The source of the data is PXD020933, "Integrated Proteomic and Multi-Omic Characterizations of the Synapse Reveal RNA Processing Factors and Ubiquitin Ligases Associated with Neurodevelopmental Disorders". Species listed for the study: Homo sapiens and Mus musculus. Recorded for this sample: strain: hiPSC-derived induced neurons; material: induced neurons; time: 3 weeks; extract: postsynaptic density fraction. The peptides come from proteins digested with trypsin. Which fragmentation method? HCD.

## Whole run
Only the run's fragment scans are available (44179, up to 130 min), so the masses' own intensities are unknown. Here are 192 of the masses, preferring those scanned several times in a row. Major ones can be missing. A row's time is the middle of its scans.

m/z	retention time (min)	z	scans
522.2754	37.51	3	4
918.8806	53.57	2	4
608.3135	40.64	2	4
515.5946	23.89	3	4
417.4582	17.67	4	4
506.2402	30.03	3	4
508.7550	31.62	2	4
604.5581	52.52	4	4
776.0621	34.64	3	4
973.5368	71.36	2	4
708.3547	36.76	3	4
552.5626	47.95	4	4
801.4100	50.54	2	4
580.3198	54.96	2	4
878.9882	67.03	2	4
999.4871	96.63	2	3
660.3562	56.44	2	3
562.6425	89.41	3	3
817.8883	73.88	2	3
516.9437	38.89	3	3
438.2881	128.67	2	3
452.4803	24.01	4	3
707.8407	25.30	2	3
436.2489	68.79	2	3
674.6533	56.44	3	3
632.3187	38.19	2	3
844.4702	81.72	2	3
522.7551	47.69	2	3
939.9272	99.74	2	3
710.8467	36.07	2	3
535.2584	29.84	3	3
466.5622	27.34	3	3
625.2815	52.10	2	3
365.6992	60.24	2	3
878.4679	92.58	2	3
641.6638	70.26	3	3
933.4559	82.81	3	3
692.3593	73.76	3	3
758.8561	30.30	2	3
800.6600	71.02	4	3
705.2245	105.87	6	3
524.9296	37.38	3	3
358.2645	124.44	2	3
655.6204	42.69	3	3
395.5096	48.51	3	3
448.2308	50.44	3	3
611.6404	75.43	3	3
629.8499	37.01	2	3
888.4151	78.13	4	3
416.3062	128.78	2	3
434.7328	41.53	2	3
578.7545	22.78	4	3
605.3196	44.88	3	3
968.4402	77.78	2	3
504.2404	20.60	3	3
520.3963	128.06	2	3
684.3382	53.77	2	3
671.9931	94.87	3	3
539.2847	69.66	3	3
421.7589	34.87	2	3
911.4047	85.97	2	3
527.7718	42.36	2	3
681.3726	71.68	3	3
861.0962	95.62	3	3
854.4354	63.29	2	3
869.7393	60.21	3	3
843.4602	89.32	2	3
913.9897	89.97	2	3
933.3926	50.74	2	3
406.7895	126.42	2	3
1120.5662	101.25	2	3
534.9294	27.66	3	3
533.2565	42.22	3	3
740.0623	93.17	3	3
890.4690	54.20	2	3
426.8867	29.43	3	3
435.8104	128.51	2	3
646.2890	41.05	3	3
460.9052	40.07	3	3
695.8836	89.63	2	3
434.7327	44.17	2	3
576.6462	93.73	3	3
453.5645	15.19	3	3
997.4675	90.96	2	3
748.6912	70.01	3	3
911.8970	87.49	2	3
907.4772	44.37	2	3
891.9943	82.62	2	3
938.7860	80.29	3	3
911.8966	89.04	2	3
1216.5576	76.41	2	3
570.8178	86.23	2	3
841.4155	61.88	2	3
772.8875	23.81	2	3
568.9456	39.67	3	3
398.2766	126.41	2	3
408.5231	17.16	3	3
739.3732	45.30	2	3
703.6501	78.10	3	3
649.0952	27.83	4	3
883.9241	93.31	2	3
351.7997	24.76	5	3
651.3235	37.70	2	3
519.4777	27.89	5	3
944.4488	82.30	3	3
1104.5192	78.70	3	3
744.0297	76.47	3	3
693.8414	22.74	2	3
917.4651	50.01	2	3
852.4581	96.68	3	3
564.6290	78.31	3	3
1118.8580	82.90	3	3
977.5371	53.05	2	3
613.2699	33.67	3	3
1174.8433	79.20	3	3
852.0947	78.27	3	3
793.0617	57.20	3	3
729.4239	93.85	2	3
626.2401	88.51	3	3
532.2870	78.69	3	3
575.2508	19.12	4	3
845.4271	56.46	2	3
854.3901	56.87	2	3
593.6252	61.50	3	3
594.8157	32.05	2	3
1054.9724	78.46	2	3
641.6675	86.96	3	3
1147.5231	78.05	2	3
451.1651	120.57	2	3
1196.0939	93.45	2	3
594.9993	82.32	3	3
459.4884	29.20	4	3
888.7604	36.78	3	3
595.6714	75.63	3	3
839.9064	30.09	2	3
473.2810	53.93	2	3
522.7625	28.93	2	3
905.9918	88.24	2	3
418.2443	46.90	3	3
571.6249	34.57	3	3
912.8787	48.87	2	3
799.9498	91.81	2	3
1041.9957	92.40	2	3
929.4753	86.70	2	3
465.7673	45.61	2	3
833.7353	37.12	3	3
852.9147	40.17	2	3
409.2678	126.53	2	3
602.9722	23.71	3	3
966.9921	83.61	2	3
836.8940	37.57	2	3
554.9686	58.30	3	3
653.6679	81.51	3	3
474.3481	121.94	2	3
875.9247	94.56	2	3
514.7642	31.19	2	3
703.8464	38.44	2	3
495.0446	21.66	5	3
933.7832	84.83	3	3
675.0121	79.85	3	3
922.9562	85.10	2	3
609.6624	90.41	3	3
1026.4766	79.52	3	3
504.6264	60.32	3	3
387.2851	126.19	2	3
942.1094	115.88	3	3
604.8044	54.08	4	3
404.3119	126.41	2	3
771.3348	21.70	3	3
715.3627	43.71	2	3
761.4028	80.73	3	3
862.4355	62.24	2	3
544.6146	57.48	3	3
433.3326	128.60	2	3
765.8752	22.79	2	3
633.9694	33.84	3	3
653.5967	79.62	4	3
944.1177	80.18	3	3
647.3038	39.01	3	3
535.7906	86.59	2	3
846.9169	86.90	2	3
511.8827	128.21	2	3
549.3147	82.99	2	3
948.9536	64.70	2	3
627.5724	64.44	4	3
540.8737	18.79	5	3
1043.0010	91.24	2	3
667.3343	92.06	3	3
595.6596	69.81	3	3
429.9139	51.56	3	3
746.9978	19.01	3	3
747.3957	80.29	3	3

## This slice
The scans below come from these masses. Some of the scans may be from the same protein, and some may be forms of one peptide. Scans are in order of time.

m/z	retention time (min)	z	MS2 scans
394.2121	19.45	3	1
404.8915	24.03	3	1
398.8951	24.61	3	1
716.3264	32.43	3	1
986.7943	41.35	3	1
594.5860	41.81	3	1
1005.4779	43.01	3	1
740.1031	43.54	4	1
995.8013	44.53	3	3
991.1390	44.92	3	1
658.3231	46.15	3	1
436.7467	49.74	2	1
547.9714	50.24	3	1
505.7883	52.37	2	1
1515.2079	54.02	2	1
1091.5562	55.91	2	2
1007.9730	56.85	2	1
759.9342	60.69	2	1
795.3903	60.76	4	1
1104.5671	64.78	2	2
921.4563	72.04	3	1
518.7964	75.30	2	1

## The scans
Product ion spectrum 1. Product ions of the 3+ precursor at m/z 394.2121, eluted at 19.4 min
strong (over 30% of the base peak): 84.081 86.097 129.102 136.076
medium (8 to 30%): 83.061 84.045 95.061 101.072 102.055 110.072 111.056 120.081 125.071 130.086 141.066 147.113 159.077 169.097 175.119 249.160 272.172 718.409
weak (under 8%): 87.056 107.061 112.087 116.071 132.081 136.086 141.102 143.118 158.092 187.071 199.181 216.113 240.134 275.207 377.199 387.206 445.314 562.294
Assigned peaks: 147.113 = y1; 275.207 = y2; 445.314 = y4; 718.409 = y7; 129.102 = y1-H2O; 130.086 = y1-NH3; 249.160 = a2; 84.045 = imm(E-H2O); 84.081 = imm(K-NH3); 86.097 = imm(L/I); 102.055 = imm(E); 136.076 = imm(Y)
Peptide matches:
1. IYGESADAVKK [very likely, 90%]
From: RNA-binding protein FXR1 (FXR1, P51114)

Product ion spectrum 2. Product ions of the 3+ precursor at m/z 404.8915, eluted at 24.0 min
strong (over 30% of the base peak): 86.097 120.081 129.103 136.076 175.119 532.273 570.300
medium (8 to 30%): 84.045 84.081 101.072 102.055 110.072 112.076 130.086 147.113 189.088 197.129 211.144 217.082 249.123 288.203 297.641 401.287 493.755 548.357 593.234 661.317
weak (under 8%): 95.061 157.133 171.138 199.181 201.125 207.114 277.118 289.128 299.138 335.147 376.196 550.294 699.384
Assigned peaks: 175.119 = y1; 288.203 = y2; 401.287 = y3; 548.357 = y4; 297.641 = b5++; 289.128 = b5-NH3++; 101.072 = a1; 84.045 = imm(Q-NH3); 86.097 = imm(L/I); 110.072 = imm(H); 120.081 = imm(F)
Peptide matches:
1. QRHDGAFLIR [near certain, 99%]
From: Growth factor receptor-bound protein 2 (GRB2, P62993)

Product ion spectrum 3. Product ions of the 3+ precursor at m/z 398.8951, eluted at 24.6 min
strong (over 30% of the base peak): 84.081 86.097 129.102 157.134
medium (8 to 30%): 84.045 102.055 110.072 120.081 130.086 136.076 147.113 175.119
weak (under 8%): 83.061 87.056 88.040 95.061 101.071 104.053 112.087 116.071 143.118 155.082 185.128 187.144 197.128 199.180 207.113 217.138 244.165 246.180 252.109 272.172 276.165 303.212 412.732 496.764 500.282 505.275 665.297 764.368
Assigned peaks: 147.113 = y1; 246.180 = y2; 412.732 = y7++; 505.275 = y9++; 185.128 = b2; 129.102 = y1-H2O; 130.086 = y1-NH3; 496.764 = y9-NH3++; 157.134 = a2; 252.109 = internal-NH; 84.081 = imm(K-NH3); 86.097 = imm(L/I); 87.056 = imm(N); 88.040 = imm(D); 110.072 = imm(H)
Peptide matches:
1. ALANHNDLVVK as its M+1 isotope [likely, 75%]
2. something unlisted [long shot, 25%]
From: Armadillo repeat-containing X-linked protein 1 (ARMCX1, Q9P291), if the peptide is right

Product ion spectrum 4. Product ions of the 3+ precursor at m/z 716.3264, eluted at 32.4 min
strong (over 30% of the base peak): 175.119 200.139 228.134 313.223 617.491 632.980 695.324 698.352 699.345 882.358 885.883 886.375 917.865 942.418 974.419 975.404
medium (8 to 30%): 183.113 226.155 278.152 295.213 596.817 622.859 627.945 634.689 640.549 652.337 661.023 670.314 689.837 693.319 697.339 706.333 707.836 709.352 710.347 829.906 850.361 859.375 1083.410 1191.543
Assigned peaks: 278.152 = y2; 882.358 = y14++; 917.865 = y15++; 974.419 = y16++; 200.139 = b2; 313.223 = b3; 942.418 = y16-CH4SO++; 183.113 = b2-NH3; 295.213 = b3-H2O
Peptide matches:
1. AKLAEQAERYDDM[Oxidation]ATC[Carbamidomethyl]MK [toss-up, 55%]
2. something unlisted [toss-up, 45%]
From: 14-3-3 protein theta (YWHAQ, P27348), if the peptide is right

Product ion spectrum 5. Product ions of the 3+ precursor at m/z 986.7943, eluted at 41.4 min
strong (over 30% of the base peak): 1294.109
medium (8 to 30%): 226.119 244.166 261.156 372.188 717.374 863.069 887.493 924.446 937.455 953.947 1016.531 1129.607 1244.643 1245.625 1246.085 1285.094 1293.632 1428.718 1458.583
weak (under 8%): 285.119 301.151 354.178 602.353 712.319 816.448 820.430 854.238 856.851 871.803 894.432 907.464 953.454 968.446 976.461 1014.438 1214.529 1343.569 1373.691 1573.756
Assigned peaks: 244.166 = y2; 602.353 = y5; 717.374 = y6; 816.448 = y7; 887.493 = y8; 1016.531 = y9; 1129.607 = y10; 1244.643 = y11; 1373.691 = y12; 1573.756 = y14; 1294.109 = y24++; 372.188 = b4; 1285.094 = y24-H2O++; 226.119 = b3-H2O; 354.178 = b4-H2O; 301.151 = internal-TAQ
Peptide matches:
1. ATAQPPTETGESSQAEEN[Deamidated]IEAVDETKPK [very likely, 90%]
From: Neuromodulin (GAP43, P17677)

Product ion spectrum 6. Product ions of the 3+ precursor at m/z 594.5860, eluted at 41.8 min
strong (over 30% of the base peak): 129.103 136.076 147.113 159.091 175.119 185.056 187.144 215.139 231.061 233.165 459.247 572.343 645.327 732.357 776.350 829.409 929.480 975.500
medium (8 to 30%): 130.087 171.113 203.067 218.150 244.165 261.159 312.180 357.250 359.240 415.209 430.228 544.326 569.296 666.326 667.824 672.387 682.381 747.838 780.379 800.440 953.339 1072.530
Assigned peaks: 175.119 = y1; 312.180 = y2; 459.247 = y3; 645.327 = y4; 732.357 = y5; 829.409 = y6; 415.209 = y6++; 667.824 = y10++; 747.838 = y11++; 776.350 = y12++; 231.061 = b2; 953.339 = b8; 203.067 = a2; 136.076 = imm(Y); 159.091 = imm(W)
Peptide matches:
1. DDGC[Carbamidomethyl]YRGEPSWFHR [near certain, 99%]
From: Transgelin-3 (TAGLN3, Q9UI15)

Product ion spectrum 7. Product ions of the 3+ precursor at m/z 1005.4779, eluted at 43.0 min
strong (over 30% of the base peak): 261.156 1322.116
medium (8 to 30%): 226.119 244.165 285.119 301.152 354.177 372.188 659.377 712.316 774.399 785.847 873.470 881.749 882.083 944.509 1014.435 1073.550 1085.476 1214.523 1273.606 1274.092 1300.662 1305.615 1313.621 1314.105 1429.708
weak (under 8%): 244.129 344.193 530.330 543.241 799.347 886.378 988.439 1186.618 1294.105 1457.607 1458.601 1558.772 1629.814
Relative to scan 5, this peptide measures about 56.05 Da heavier. The peaks in common include scan 5's b4 and y2. Shifted by that mass, divided by the ion's charge: scan 5's y14 to 1629.814, y24++ to 1322.116.
Assigned peaks: 244.165 = y2; 530.330 = y4; 659.377 = y5; 774.399 = y6; 873.470 = y7; 944.509 = y8; 1073.550 = y9; 1186.618 = y10; 1300.662 = y11; 1429.708 = y12; 1558.772 = y13; 1629.814 = y14; 1273.606 = y23++; 1322.116 = y24++; 244.129 = b3; 372.188 = b4; 1313.621 = y24-NH3++; 226.119 = b3-H2O; 354.177 = b4-H2O; 344.193 = a4; 301.152 = internal-TAQ
Peptide matches:
1. ATAQPPTETGESSQAEENIEAVDETK[Carbamidomethyl]PK [likely, 70%]
2. something unlisted [long shot, 30%]
From: Neuromodulin (GAP43, P17677), if the peptide is right

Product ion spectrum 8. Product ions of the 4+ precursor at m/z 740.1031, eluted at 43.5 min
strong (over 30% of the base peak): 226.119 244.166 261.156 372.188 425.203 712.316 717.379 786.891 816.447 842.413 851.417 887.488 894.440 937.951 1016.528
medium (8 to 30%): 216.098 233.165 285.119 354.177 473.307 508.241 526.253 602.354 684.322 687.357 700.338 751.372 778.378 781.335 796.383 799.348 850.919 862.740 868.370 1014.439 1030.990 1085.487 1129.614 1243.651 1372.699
Compared with scan 5, this peptide measures about 0.98 Da lighter. Recurring here: that scan's b4, y2, y5, y6, y7, y8, y9 and y10. Shifted by that mass: scan 5's y11 to 1243.651, y12 to 1372.699.
Assigned peaks: 244.166 = y2; 473.307 = y4; 602.354 = y5; 717.379 = y6; 816.447 = y7; 887.488 = y8; 1016.528 = y9; 1129.614 = y10; 1243.651 = y11; 1372.699 = y12; 751.372 = y13++; 786.891 = y14++; 850.919 = y15++; 894.440 = y16++; 937.951 = y17++; 1030.990 = y19++; 862.740 = y24+++; 372.188 = b4; 796.383 = b8; 842.413 = y15-NH3++; 226.119 = b3-H2O; 354.177 = b4-H2O; 778.378 = b8-H2O; 216.098 = internal-SQ; 425.203 = internal-PPTE; 526.253 = internal-PPTET; 851.417 = y15++ isotope
Peptide matches:
1. ATAQPPTETGESSQAEENIEAVDETKPK [near certain, 99%]
From: Neuromodulin (GAP43, P17677)

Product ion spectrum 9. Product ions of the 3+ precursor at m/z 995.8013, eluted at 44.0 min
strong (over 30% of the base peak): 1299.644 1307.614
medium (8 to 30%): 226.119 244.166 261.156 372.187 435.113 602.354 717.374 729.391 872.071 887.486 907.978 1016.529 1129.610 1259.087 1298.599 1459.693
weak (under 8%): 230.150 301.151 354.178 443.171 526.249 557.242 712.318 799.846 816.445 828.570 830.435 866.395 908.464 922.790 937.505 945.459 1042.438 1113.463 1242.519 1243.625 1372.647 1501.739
Assigned peaks: 244.166 = y2; 602.354 = y5; 717.374 = y6; 816.445 = y7; 887.486 = y8; 1016.529 = y9; 1129.610 = y10; 1501.739 = y13; 1259.087 = y23++; 1307.614 = y24++; 372.187 = b4; 1298.599 = y24-H2O++; 226.119 = b3-H2O; 354.178 = b4-H2O; 230.150 = internal-TK; 301.151 = internal-TAQ; 526.249 = internal-PPTET
Peptide matches:
1. ATAQPPTETGES[Formyl]SQAEENIEAVDETKPK [long shot, 15%]
2. ATAQPPTETGESS[Formyl]QAEENIEAVDETKPK [long shot, 15%]
3. something unlisted [likely, 70%]
Positional isomers that this scan does not fully resolve.
From: Neuromodulin (GAP43, P17677), if the peptide is right

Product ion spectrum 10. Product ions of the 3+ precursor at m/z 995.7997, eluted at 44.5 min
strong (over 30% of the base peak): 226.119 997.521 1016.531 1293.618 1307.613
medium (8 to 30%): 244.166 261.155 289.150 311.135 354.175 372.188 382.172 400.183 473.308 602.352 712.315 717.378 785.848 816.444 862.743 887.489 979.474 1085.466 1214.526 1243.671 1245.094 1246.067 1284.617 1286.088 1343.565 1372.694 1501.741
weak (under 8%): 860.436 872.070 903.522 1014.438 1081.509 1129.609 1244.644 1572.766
Assigned peaks: 244.166 = y2; 473.308 = y4; 602.352 = y5; 717.378 = y6; 816.444 = y7; 887.489 = y8; 1016.531 = y9; 1129.609 = y10; 1372.694 = y12; 1501.741 = y13; 1572.766 = y14; 1081.509 = y20++; 1245.094 = y23++; 1293.618 = y24++; 400.183 = b4; 382.172 = b4-H2O; 372.188 = a4; 226.119 = internal-QP
Peptide matches:
1. [Formyl]-ATAQPPTETGESSQAEENIEAVDETKPK [long shot, 15%]
2. ATAQPPT[Formyl]ETGESSQAEENIEAVDETKPK [long shot, 10%]
3. something unlisted [likely, 75%]
Positional isomers that this scan does not fully resolve.
From: Neuromodulin (GAP43, P17677), if the peptide is right

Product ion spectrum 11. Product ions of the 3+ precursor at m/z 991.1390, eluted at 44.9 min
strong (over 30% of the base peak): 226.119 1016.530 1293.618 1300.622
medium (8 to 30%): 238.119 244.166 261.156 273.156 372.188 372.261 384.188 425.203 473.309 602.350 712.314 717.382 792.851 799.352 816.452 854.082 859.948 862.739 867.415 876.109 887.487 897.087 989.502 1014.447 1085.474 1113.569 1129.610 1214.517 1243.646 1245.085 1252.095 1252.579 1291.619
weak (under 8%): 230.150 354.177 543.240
Assigned peaks: 244.166 = y2; 372.261 = y3; 473.309 = y4; 602.350 = y5; 717.382 = y6; 816.452 = y7; 887.487 = y8; 1016.530 = y9; 1129.610 = y10; 1243.646 = y11; 1252.095 = y23++; 1300.622 = y24++; 372.188 = b4; 1291.619 = y24-H2O++; 226.119 = b3-H2O; 354.177 = b4-H2O; 230.150 = internal-TK
Peptide matches:
1. ATAQPPTE[Methyl]TGESSQAEENIEAVDETKPK [long shot, 10%]
2. ATAQPPTETGESSQAEE[Methyl]NIEAVDETKPK [long shot, 10%]
3. ATAQPPTETGE[Methyl]SSQAEENIEAVDETKPK [long shot, 10%]
4. ATAQPPTETGESSQAE[Methyl]ENIEAVDETKPK [long shot, 10%]
5. something unlisted [toss-up, 60%]
Positional isomers that this scan does not fully resolve.
From: Neuromodulin (GAP43, P17677), if the peptide is right

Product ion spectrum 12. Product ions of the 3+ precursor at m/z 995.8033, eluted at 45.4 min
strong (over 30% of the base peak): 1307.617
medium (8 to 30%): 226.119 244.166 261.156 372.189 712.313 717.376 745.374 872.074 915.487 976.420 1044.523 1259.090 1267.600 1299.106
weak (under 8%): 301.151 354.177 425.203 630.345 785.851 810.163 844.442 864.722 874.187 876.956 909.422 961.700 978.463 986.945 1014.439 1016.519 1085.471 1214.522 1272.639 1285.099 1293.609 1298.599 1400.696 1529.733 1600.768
Assigned peaks: 244.166 = y2; 630.345 = y5; 745.374 = y6; 844.442 = y7; 915.487 = y8; 1044.523 = y9; 1400.696 = y12; 1529.733 = y13; 1600.768 = y14; 1259.090 = y23++; 1307.617 = y24++; 372.189 = b4; 1298.599 = y24-H2O++; 1299.106 = y24-NH3++; 226.119 = b3-H2O; 354.177 = b4-H2O; 301.151 = internal-TAQ; 425.203 = internal-PPTE
Peptide matches:
1. ATAQPPTETGESSQAEENIEAVDET[Formyl]KPK [long shot, 35%]
2. something unlisted [likely, 65%]
From: Neuromodulin (GAP43, P17677), if the peptide is right

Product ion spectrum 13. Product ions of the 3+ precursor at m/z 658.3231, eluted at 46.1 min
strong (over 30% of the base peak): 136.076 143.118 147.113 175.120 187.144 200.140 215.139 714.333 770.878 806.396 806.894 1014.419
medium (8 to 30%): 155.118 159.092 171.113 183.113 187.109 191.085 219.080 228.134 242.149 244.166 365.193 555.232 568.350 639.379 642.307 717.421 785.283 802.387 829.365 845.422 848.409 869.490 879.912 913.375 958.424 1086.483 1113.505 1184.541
Assigned peaks: 175.120 = y1; 555.232 = y4; 785.283 = y6; 913.375 = y7; 1014.419 = y8; 1113.505 = y9; 1184.541 = y10; 642.307 = y11++; 714.333 = y13++; 770.878 = y14++; 806.396 = y15++; 879.912 = y16++; 215.139 = b2; 187.144 = a2; 143.118 = internal-LG-CO; 171.113 = internal-LG; 187.109 = internal-SV; 191.085 = internal-M[Oxidation]A-CO; 219.080 = internal-M[Oxidation]A; 242.149 = internal-ALG; 136.076 = imm(Y); 806.894 = y15++ isotope
Peptide matches:
1. TLM[Oxidation]ALGSVAVTKDDGC[Carbamidomethyl]YR [near certain, 99%]
From: Transgelin-3 (TAGLN3, Q9UI15)

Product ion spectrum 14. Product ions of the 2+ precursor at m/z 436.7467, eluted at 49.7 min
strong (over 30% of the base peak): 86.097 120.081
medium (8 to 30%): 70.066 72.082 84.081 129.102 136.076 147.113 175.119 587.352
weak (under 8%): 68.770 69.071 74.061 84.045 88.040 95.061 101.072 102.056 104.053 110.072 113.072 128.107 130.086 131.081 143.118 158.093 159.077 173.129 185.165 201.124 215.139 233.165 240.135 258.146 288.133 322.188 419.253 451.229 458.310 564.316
Assigned peaks: 175.119 = y1; 458.310 = y4; 587.352 = y5; 158.093 = y1-NH3; 88.040 = a1; 258.146 = a3; 72.082 = imm(V); 84.045 = imm(E-H2O); 86.097 = imm(L/I); 102.056 = imm(E)
Peptide matches:
1. DGIEALVR [very likely, 90%]
From: F-box/LRR-repeat protein 2 (FBXL2, Q9UKC9)

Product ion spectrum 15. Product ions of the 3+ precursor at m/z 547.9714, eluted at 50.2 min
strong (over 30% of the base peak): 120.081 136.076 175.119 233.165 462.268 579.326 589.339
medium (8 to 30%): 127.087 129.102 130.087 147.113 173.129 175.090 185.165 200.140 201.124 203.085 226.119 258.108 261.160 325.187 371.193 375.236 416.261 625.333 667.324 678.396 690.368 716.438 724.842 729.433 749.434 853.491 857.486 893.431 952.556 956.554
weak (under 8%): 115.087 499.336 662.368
Assigned peaks: 175.119 = y1; 499.336 = y4; 729.433 = y6; 857.486 = y7; 956.554 = y8; 203.085 = b2; 175.090 = a2
Peptide matches:
1. AMLDAALVQTEPVKR [very likely, 90%]
From: Pleckstrin homology domain-containing family A member 5 (PLEKHA5, Q9HAU0)

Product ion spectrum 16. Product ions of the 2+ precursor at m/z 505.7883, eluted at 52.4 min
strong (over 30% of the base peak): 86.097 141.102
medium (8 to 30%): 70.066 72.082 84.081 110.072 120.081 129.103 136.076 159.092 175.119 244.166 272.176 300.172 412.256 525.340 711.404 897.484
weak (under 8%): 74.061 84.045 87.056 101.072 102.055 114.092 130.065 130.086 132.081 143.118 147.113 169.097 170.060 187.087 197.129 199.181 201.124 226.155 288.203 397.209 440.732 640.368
Assigned peaks: 147.113 = y1; 244.166 = y2; 412.256 = y4; 525.340 = y5; 640.368 = y6; 711.404 = y7; 897.484 = y8; 300.172 = b2; 129.103 = y1-H2O; 130.086 = y1-NH3; 226.155 = y2-H2O; 440.732 = y8-NH3++; 272.176 = a2; 141.102 = internal-PA-CO; 169.097 = internal-PA; 397.209 = internal-ADIP; 70.066 = imm(P); 84.081 = imm(K-NH3); 86.097 = imm(L/I); 159.092 = imm(W)
Peptide matches:
1. IWADIPAPK [near certain, 99%]
From: Alpha-aminoadipic semialdehyde dehydrogenase (ALDH7A1, P49419)

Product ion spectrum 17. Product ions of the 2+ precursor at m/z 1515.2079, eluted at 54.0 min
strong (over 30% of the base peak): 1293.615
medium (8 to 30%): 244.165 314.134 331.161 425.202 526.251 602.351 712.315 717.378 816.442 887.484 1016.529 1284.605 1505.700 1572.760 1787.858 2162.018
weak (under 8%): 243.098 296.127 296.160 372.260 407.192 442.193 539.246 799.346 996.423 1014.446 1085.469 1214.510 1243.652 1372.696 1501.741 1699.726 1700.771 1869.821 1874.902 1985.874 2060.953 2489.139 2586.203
Assigned peaks: 296.160 = b3; 425.202 = b4; 526.251 = b5; 712.315 = b7; 799.346 = b8; 1014.446 = b10; 1085.469 = b11; 1214.510 = b12; 1699.726 = b16; 1869.821 = b18; 1284.605 = b24++; 407.192 = b4-H2O; 996.423 = b10-H2O
Peptide matches:
1. PPTETGESSQAEENIEAVDETKPKESAR [very likely, 90%]
From: Neuromodulin (GAP43, P17677)

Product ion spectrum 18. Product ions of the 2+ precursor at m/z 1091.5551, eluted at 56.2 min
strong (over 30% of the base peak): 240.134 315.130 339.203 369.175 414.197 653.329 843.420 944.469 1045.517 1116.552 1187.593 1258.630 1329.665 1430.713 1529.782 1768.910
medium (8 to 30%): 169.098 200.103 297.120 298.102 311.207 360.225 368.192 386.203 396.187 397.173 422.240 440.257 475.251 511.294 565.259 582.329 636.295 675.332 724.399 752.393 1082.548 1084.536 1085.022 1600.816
Assigned peaks: 360.225 = y4; 475.251 = y5; 675.332 = y7; 843.420 = y9; 944.469 = y10; 1045.517 = y11; 1116.552 = y12; 1187.593 = y13; 1258.630 = y14; 1329.665 = y15; 1430.713 = y16; 1529.782 = y17; 1600.816 = y18; 1768.910 = y20; 200.103 = b2; 315.130 = b3; 414.197 = b4; 653.329 = b7; 752.393 = b8; 297.120 = b3-H2O; 298.102 = b3-NH3; 396.187 = b4-H2O; 397.173 = b4-NH3; 565.259 = b6-NH3; 636.295 = b7-NH3; 386.203 = a4; 724.399 = a8; 1082.548 = p-H2O++; 169.098 = internal-PA; 240.134 = internal-PAA; 339.203 = internal-VPAA; 369.175 = internal-PAAE
Peptide matches:
1. QADVPAAVTAAAATTPAAEDAAAK [near certain, 99%]
From: Neuromodulin (GAP43, P17677)

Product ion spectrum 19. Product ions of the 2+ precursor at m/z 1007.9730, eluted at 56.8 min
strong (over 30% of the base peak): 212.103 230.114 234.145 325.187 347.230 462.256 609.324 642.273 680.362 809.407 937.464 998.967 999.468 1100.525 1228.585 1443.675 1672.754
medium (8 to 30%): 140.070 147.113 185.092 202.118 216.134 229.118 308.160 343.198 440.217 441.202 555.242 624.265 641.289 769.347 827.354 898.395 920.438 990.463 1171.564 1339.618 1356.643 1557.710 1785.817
Assigned peaks: 147.113 = y1; 234.145 = y2; 347.230 = y3; 462.256 = y4; 609.324 = y5; 680.362 = y6; 809.407 = y7; 937.464 = y8; 1100.525 = y9; 1171.564 = y10; 1228.585 = y11; 1356.643 = y12; 1443.675 = y13; 1557.710 = y14; 1672.754 = y15; 1785.817 = y16; 230.114 = b2; 343.198 = b3; 216.134 = y2-H2O; 920.438 = y8-NH3; 1339.618 = y12-NH3; 212.103 = b2-H2O; 325.187 = b3-H2O; 440.217 = b4-H2O; 441.202 = b4-NH3; 555.242 = b5-NH3; 641.289 = b6-H2O; 642.273 = b6-NH3; 769.347 = b7-H2O; 827.354 = b8-NH3; 898.395 = b9-NH3; 202.118 = a2; 998.967 = p-H2O++; 229.118 = internal-ID; 999.468 = p-H2O++ isotope
Peptide matches:
1. QTIDNSQGAYQEAFDISK [near certain, 99%]
From: 14-3-3 protein theta (YWHAQ, P27348)

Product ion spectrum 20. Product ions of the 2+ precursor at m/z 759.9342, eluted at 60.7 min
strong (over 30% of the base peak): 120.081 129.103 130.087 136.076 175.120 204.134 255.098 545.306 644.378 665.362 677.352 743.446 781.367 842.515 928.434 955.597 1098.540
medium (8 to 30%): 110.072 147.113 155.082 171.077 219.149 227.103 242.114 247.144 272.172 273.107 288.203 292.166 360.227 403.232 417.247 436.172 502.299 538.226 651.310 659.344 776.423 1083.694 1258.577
Assigned peaks: 147.113 = y1; 204.134 = y2; 360.227 = y4; 417.247 = y5; 545.306 = y7; 644.378 = y8; 743.446 = y9; 842.515 = y10; 955.597 = y11; 1083.694 = y12; 273.107 = b2; 436.172 = b3; 677.352 = b5; 776.423 = b6; 129.103 = y1-H2O; 130.087 = y1-NH3; 255.098 = b2-H2O; 659.344 = b5-H2O; 292.166 = internal-YK; 136.076 = imm(Y)
Peptide matches:
1. [Acetyl]-TEYKLVVVGAGGVGK [near certain, 99%]
From: GTPase HRas (HRAS, P01112) (or a close relative)
Probable co-eluting peptide: DGEHVIDQGDDGDNFYVIDR, charge 3, m/z 760.34; its peaks: 175.120 = y1; 403.232 = y3; 502.299 = y4; 538.226 = b5; 651.310 = b6; 665.362 = y5

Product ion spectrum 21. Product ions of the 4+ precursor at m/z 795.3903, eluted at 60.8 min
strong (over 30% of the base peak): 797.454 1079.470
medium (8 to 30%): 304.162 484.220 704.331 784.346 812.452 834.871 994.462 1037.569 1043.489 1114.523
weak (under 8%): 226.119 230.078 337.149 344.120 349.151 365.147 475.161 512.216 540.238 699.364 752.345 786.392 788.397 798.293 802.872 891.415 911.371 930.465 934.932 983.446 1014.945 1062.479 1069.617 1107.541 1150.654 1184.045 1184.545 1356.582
Assigned peaks: 304.162 = y2; 994.462 = y9; 1107.541 = y10; 704.331 = y14++; 784.346 = y15++; 834.871 = y16++; 891.415 = y17++; 934.932 = y18++; 1014.945 = y19++; 1184.045 = y23++; 699.364 = b6; 812.452 = b7; 1037.569 = b10; 1150.654 = b11; 930.465 = y9-CH4SO; 752.345 = y15-CH4SO++; 802.872 = y16-CH4SO++; 1062.479 = y20-H2O++; 226.119 = internal-PGA; 1184.545 = y23++ isotope
Peptide matches:
1. VLEDNKLPGAIC[Carbamidomethyl]SLTC[Carbamidomethyl]GGADIGTAM[Oxidation]AKDER [very likely, 90%]
From: Alpha-aminoadipic semialdehyde dehydrogenase (ALDH7A1, P49419)
Probable co-eluting peptide: DNNMAPYYEALC[Carbamidomethyl]K, charge 2, m/z 794.84; its peaks: 230.078 = b2; 344.120 = b3; 475.161 = b4; 1043.489 = y8; 1114.523 = y9

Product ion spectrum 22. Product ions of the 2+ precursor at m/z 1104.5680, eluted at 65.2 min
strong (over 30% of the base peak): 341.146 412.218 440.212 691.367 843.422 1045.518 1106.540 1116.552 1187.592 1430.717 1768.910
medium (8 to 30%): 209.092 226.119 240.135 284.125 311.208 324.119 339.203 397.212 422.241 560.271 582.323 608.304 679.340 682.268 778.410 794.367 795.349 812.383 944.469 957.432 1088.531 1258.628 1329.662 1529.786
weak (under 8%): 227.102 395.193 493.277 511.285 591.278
Relative to scan 18, the neutral mass is about 26.03 Da heavier. The peaks in common include that scan's y11, y12, y13, y14, y15, y16, y17 and y20. Moved by the same mass: that scan's b4 to 440.212, b7 to 679.340, b8 to 778.410.
Assigned peaks: 843.422 = y9; 944.469 = y10; 1045.518 = y11; 1116.552 = y12; 1187.592 = y13; 1258.628 = y14; 1329.662 = y15; 1430.717 = y16; 1529.786 = y17; 1768.910 = y20; 226.119 = b2; 341.146 = b3; 440.212 = b4; 608.304 = b6; 679.340 = b7; 778.410 = b8; 209.092 = b2-NH3; 324.119 = b3-NH3; 591.278 = b6-NH3; 412.218 = a4; 240.135 = internal-PAA; 339.203 = internal-VPAA; 511.285 = internal-PAAVTA
Peptide matches:
1. [Delta:H(2)C(2)]-QADVPAAVTAAAATTPAAEDAAAK [very likely, 90%]
From: Neuromodulin (GAP43, P17677)

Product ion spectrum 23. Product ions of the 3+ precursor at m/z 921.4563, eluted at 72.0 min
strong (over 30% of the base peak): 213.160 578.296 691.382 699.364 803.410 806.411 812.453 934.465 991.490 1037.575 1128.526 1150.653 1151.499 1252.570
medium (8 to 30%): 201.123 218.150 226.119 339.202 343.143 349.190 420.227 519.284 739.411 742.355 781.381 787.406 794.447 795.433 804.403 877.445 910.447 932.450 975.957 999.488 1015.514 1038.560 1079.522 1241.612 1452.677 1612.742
Compared with scan 21, the neutral mass is about 416.19 Da lighter. Recurring here: that scan's b6, b7, b10 and b11. Moved by the same mass, divided by the ion's charge: scan 21's y23++ to 975.957 (y20++ here).
Assigned peaks: 218.150 = y2; 349.190 = y3; 420.227 = y4; 578.296 = y6; 691.382 = y7; 806.411 = y8; 877.445 = y9; 934.465 = y10; 991.490 = y11; 1252.570 = y13; 1452.677 = y15; 975.957 = y20++; 213.160 = b2; 699.364 = b6; 812.453 = b7; 1037.575 = b10; 519.284 = b10++; 1150.653 = b11; 201.123 = y2-NH3; 794.447 = b7-H2O; 795.433 = b7-NH3; 226.119 = internal-PGA; 339.202 = internal-LPGA
Peptide matches:
1. VLEDNKLPGAIC[Carbamidomethyl]SLTC[Carbamidomethyl]GGADIGTAMAK [near certain, 99%]
From: Alpha-aminoadipic semialdehyde dehydrogenase (ALDH7A1, P49419)

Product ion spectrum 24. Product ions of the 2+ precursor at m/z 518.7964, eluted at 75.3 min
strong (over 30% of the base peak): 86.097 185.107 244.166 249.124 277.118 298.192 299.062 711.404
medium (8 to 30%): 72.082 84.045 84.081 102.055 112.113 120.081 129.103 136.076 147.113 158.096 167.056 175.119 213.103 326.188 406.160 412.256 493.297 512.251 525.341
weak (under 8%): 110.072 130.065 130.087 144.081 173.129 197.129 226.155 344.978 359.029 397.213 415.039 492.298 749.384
Compared with scan 16, this peptide measures about 26.02 Da heavier. Recurring here: that scan's y1, y2, y4, y5 and y7. Shifted by that mass: scan 16's b2 to 326.188.
Assigned peaks: 147.113 = y1; 244.166 = y2; 412.256 = y4; 525.341 = y5; 711.404 = y7; 326.188 = b2; 512.251 = b4; 129.103 = y1-H2O; 130.087 = y1-NH3; 226.155 = y2-H2O; 112.113 = a1; 298.192 = a2; 84.081 = imm(K-NH3); 86.097 = imm(L/I)
Peptide matches:
1. [Delta:H(2)C(2)]-IWADIPAPK [very likely, 90%]
From: Alpha-aminoadipic semialdehyde dehydrogenase (ALDH7A1, P49419)

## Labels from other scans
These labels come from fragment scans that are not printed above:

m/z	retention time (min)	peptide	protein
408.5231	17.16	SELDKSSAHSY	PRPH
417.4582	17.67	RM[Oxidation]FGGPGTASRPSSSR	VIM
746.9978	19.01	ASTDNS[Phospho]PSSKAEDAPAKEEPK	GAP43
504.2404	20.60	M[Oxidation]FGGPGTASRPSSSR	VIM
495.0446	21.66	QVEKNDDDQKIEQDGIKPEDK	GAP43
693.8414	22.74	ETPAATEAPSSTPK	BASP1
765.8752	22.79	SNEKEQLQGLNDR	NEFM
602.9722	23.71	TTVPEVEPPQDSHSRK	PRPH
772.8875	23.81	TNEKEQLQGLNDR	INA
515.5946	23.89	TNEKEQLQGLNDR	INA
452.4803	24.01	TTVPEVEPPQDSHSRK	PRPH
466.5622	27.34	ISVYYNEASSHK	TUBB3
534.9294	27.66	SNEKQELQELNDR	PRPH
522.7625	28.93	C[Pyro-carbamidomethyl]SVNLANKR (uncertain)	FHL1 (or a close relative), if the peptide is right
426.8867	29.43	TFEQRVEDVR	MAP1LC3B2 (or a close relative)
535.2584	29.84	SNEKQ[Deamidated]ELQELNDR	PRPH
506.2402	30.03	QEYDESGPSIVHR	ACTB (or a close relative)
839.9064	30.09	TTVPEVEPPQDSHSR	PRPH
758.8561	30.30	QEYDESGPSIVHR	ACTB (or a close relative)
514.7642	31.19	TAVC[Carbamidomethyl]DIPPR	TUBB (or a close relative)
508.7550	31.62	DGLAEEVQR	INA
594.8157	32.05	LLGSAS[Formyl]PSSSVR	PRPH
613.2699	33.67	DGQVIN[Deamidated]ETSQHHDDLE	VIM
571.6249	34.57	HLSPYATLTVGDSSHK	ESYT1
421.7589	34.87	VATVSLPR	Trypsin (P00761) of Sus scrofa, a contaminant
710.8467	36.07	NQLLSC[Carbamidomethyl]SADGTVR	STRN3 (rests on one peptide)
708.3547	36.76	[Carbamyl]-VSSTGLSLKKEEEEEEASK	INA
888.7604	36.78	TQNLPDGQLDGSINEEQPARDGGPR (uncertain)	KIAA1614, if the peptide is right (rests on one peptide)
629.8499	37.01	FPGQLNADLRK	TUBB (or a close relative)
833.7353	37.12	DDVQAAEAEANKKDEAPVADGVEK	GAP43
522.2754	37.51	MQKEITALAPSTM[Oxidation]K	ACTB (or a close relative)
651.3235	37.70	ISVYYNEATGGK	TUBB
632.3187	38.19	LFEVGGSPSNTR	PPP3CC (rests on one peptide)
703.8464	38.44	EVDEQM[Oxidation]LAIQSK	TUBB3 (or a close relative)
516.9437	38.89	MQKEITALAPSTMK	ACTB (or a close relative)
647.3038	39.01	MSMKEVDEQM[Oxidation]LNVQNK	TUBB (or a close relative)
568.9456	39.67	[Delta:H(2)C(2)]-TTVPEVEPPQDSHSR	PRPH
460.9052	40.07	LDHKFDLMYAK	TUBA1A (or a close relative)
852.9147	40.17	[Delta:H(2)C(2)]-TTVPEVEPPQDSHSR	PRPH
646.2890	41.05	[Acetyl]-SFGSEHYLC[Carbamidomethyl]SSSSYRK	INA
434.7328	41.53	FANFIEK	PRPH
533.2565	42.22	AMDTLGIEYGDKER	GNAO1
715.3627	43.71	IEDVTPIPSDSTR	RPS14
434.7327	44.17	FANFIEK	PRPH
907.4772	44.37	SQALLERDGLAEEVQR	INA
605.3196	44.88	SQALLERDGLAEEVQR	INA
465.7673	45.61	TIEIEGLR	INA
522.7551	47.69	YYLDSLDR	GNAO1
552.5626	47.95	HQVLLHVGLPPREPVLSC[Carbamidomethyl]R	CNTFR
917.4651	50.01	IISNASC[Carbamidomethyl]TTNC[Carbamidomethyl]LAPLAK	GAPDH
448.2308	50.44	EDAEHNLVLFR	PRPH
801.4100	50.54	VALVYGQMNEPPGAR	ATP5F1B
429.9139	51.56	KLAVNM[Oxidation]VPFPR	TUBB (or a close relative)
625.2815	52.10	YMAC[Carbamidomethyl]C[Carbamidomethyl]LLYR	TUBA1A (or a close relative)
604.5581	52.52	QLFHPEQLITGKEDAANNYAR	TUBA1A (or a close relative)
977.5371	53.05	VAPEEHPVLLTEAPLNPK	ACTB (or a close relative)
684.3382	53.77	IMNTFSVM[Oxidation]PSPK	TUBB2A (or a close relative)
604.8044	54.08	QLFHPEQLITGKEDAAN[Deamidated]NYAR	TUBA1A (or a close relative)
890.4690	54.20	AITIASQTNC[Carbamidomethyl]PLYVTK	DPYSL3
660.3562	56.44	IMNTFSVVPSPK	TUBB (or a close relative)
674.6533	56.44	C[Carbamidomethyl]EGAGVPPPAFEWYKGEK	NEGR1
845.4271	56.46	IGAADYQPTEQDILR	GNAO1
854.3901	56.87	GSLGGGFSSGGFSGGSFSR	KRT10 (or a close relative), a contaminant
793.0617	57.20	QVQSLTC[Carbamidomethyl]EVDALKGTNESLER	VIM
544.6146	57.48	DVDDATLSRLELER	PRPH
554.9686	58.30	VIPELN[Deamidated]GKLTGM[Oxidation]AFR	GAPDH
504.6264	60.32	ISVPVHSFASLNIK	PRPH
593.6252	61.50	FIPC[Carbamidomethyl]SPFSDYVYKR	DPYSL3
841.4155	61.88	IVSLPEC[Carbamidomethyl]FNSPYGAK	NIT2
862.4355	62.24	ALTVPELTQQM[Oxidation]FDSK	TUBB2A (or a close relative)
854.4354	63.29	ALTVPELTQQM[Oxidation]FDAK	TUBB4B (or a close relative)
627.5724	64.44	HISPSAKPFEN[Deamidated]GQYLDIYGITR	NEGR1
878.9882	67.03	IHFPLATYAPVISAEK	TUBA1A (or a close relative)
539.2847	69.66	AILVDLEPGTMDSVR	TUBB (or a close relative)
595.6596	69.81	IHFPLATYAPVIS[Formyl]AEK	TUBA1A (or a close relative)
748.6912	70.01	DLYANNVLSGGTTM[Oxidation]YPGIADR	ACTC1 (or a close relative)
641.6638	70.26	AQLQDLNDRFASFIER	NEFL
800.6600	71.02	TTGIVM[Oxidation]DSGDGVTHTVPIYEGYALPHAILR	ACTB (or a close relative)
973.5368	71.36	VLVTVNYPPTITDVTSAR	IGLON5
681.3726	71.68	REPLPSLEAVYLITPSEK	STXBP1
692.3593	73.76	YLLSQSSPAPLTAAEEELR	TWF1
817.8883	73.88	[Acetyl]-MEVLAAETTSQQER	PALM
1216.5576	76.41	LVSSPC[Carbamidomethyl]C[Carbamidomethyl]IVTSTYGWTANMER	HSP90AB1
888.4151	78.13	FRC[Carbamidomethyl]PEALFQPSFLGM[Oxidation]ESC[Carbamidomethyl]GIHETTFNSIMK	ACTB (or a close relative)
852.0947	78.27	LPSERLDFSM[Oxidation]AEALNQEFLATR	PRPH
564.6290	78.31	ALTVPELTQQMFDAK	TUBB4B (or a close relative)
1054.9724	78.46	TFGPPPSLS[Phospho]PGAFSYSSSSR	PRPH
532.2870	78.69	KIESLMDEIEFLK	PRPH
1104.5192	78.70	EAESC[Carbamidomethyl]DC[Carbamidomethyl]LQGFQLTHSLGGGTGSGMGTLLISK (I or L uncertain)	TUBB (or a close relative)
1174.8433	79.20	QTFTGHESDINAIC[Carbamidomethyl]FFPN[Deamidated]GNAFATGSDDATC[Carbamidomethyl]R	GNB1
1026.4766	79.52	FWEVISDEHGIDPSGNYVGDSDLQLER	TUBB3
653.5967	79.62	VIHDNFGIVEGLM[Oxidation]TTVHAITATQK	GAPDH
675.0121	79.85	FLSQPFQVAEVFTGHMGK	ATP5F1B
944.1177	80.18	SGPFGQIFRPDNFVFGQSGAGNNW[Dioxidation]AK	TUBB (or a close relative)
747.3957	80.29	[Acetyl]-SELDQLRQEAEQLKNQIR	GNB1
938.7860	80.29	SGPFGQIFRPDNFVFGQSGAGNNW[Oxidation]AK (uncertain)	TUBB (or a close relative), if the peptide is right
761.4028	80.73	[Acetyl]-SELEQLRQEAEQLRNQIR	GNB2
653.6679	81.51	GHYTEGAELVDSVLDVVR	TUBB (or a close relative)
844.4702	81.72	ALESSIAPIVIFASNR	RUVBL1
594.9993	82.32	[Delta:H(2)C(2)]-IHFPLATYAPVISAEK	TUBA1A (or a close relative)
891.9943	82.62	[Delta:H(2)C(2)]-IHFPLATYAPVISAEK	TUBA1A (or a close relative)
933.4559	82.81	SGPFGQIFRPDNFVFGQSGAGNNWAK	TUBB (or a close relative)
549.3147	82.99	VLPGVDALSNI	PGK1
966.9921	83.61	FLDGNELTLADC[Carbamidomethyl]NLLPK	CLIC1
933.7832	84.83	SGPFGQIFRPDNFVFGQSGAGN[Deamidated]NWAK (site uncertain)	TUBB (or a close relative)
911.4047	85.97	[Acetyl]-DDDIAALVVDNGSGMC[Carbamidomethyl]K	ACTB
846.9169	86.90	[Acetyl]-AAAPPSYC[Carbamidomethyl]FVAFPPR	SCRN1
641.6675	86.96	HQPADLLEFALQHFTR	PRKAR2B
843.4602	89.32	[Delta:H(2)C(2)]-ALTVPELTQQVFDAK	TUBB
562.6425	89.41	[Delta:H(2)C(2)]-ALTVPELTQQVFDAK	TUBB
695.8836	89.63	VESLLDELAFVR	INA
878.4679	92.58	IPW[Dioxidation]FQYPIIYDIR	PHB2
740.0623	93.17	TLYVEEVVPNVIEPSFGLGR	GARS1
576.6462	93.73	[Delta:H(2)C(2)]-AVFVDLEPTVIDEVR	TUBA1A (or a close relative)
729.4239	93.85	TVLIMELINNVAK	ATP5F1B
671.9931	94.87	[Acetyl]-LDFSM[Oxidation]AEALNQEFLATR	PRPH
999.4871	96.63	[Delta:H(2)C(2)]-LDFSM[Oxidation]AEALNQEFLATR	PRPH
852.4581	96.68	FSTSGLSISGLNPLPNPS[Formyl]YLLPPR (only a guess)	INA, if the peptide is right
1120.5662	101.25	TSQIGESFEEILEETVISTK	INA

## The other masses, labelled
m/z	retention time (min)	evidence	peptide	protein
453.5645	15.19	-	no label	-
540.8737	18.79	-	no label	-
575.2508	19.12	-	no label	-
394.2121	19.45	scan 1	IYGESADAVKK	FXR1
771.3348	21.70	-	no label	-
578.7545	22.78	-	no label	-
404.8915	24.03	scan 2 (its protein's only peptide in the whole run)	QRHDGAFLIR	GRB2 (rests on one peptide)
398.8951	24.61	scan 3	ALANHNDLVVK as its M+1 isotope (uncertain)	ARMCX1, if the peptide is right
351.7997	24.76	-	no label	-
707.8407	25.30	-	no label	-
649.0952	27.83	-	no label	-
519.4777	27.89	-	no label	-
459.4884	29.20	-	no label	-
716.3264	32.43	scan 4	AKLAEQAERYDDM[Oxidation]ATC[Carbamidomethyl]MK (uncertain)	YWHAQ, if the peptide is right
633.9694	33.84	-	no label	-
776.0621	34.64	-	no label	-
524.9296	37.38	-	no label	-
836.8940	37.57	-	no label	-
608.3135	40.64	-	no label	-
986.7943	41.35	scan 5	ATAQPPTETGESSQAEEN[Deamidated]IEAVDETKPK	GAP43
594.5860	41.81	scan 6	DDGC[Carbamidomethyl]YRGEPSWFHR	TAGLN3
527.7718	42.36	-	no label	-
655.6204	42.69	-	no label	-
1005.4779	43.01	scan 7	ATAQPPTETGESSQAEENIEAVDETK[Carbamidomethyl]PK (uncertain)	GAP43, if the peptide is right
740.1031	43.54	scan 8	ATAQPPTETGESSQAEENIEAVDETKPK	GAP43
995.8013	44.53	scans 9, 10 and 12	ATAQPPTETGESSQAEENIEAVDET[Formyl]KPK (only a guess)	GAP43, if the peptide is right
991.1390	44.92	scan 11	ATAQPPTE[Methyl]TGESSQAEENIEAVDETKPK (only a guess)	GAP43, if the peptide is right
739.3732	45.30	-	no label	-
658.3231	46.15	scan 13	TLM[Oxidation]ALGSVAVTKDDGC[Carbamidomethyl]YR	TAGLN3
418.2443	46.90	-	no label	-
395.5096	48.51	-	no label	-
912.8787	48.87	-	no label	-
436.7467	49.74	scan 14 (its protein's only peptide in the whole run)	DGIEALVR	FBXL2 (rests on one peptide)
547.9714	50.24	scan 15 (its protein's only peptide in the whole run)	AMLDAALVQTEPVKR	PLEKHA5 (rests on one peptide)
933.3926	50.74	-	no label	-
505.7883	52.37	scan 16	IWADIPAPK	ALDH7A1
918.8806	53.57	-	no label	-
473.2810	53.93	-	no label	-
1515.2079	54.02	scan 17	PPTETGESSQAEENIEAVDETKPKESAR	GAP43
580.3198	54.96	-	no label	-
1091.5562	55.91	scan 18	QADVPAAVTAAAATTPAAEDAAAK	GAP43
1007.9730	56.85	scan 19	QTIDNSQGAYQEAFDISK	YWHAQ
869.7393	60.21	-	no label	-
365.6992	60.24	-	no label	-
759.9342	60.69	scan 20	[Acetyl]-TEYKLVVVGAGGVGK	HRAS (or a close relative)
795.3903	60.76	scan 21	VLEDNKLPGAIC[Carbamidomethyl]SLTC[Carbamidomethyl]GGADIGTAM[Oxidation]AKDER	ALDH7A1
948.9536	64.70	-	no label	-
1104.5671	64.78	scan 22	[Delta:H(2)C(2)]-QADVPAAVTAAAATTPAAEDAAAK	GAP43
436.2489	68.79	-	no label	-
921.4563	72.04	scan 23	VLEDNKLPGAIC[Carbamidomethyl]SLTC[Carbamidomethyl]GGADIGTAMAK	ALDH7A1
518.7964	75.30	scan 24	[Delta:H(2)C(2)]-IWADIPAPK	ALDH7A1
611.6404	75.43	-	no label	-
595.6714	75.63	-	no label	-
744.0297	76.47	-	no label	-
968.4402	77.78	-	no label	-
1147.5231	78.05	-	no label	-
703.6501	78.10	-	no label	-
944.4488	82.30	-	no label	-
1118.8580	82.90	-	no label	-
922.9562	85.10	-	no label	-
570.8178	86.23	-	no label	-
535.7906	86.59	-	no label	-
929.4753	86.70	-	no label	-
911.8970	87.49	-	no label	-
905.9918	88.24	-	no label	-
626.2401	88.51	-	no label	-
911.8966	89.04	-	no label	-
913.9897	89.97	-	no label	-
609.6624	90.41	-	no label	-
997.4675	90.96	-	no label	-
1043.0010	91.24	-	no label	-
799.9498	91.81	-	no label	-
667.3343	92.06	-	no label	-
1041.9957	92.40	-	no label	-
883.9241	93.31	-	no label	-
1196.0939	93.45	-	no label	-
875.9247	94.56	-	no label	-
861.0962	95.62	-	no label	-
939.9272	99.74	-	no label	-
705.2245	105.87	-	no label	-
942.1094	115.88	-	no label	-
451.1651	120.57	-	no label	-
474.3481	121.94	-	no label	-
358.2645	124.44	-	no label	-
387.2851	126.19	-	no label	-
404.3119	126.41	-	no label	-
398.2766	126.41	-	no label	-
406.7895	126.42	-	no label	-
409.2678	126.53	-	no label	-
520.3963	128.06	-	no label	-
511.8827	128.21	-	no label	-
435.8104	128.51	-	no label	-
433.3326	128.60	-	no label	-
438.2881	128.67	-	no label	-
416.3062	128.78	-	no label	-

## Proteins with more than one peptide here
- Scans 5, 8, 17, 18 and 22: 3 peptides of Neuromodulin (GAP43, P17677). These scans cover residues 167-222 of its 238 residues. Scans 7, 9, 10, 11 and 12 may belong here too.
- Scans 6 and 13: 2 peptides of Transgelin-3 (TAGLN3, Q9UI15). These scans cover residues 128-153 of its 199 residues.
- Scans 16, 21, 23 and 24: 3 peptides of Alpha-aminoadipic semialdehyde dehydrogenase (ALDH7A1, P49419). These scans cover residues 101-109 and 237-266 of its 539 residues.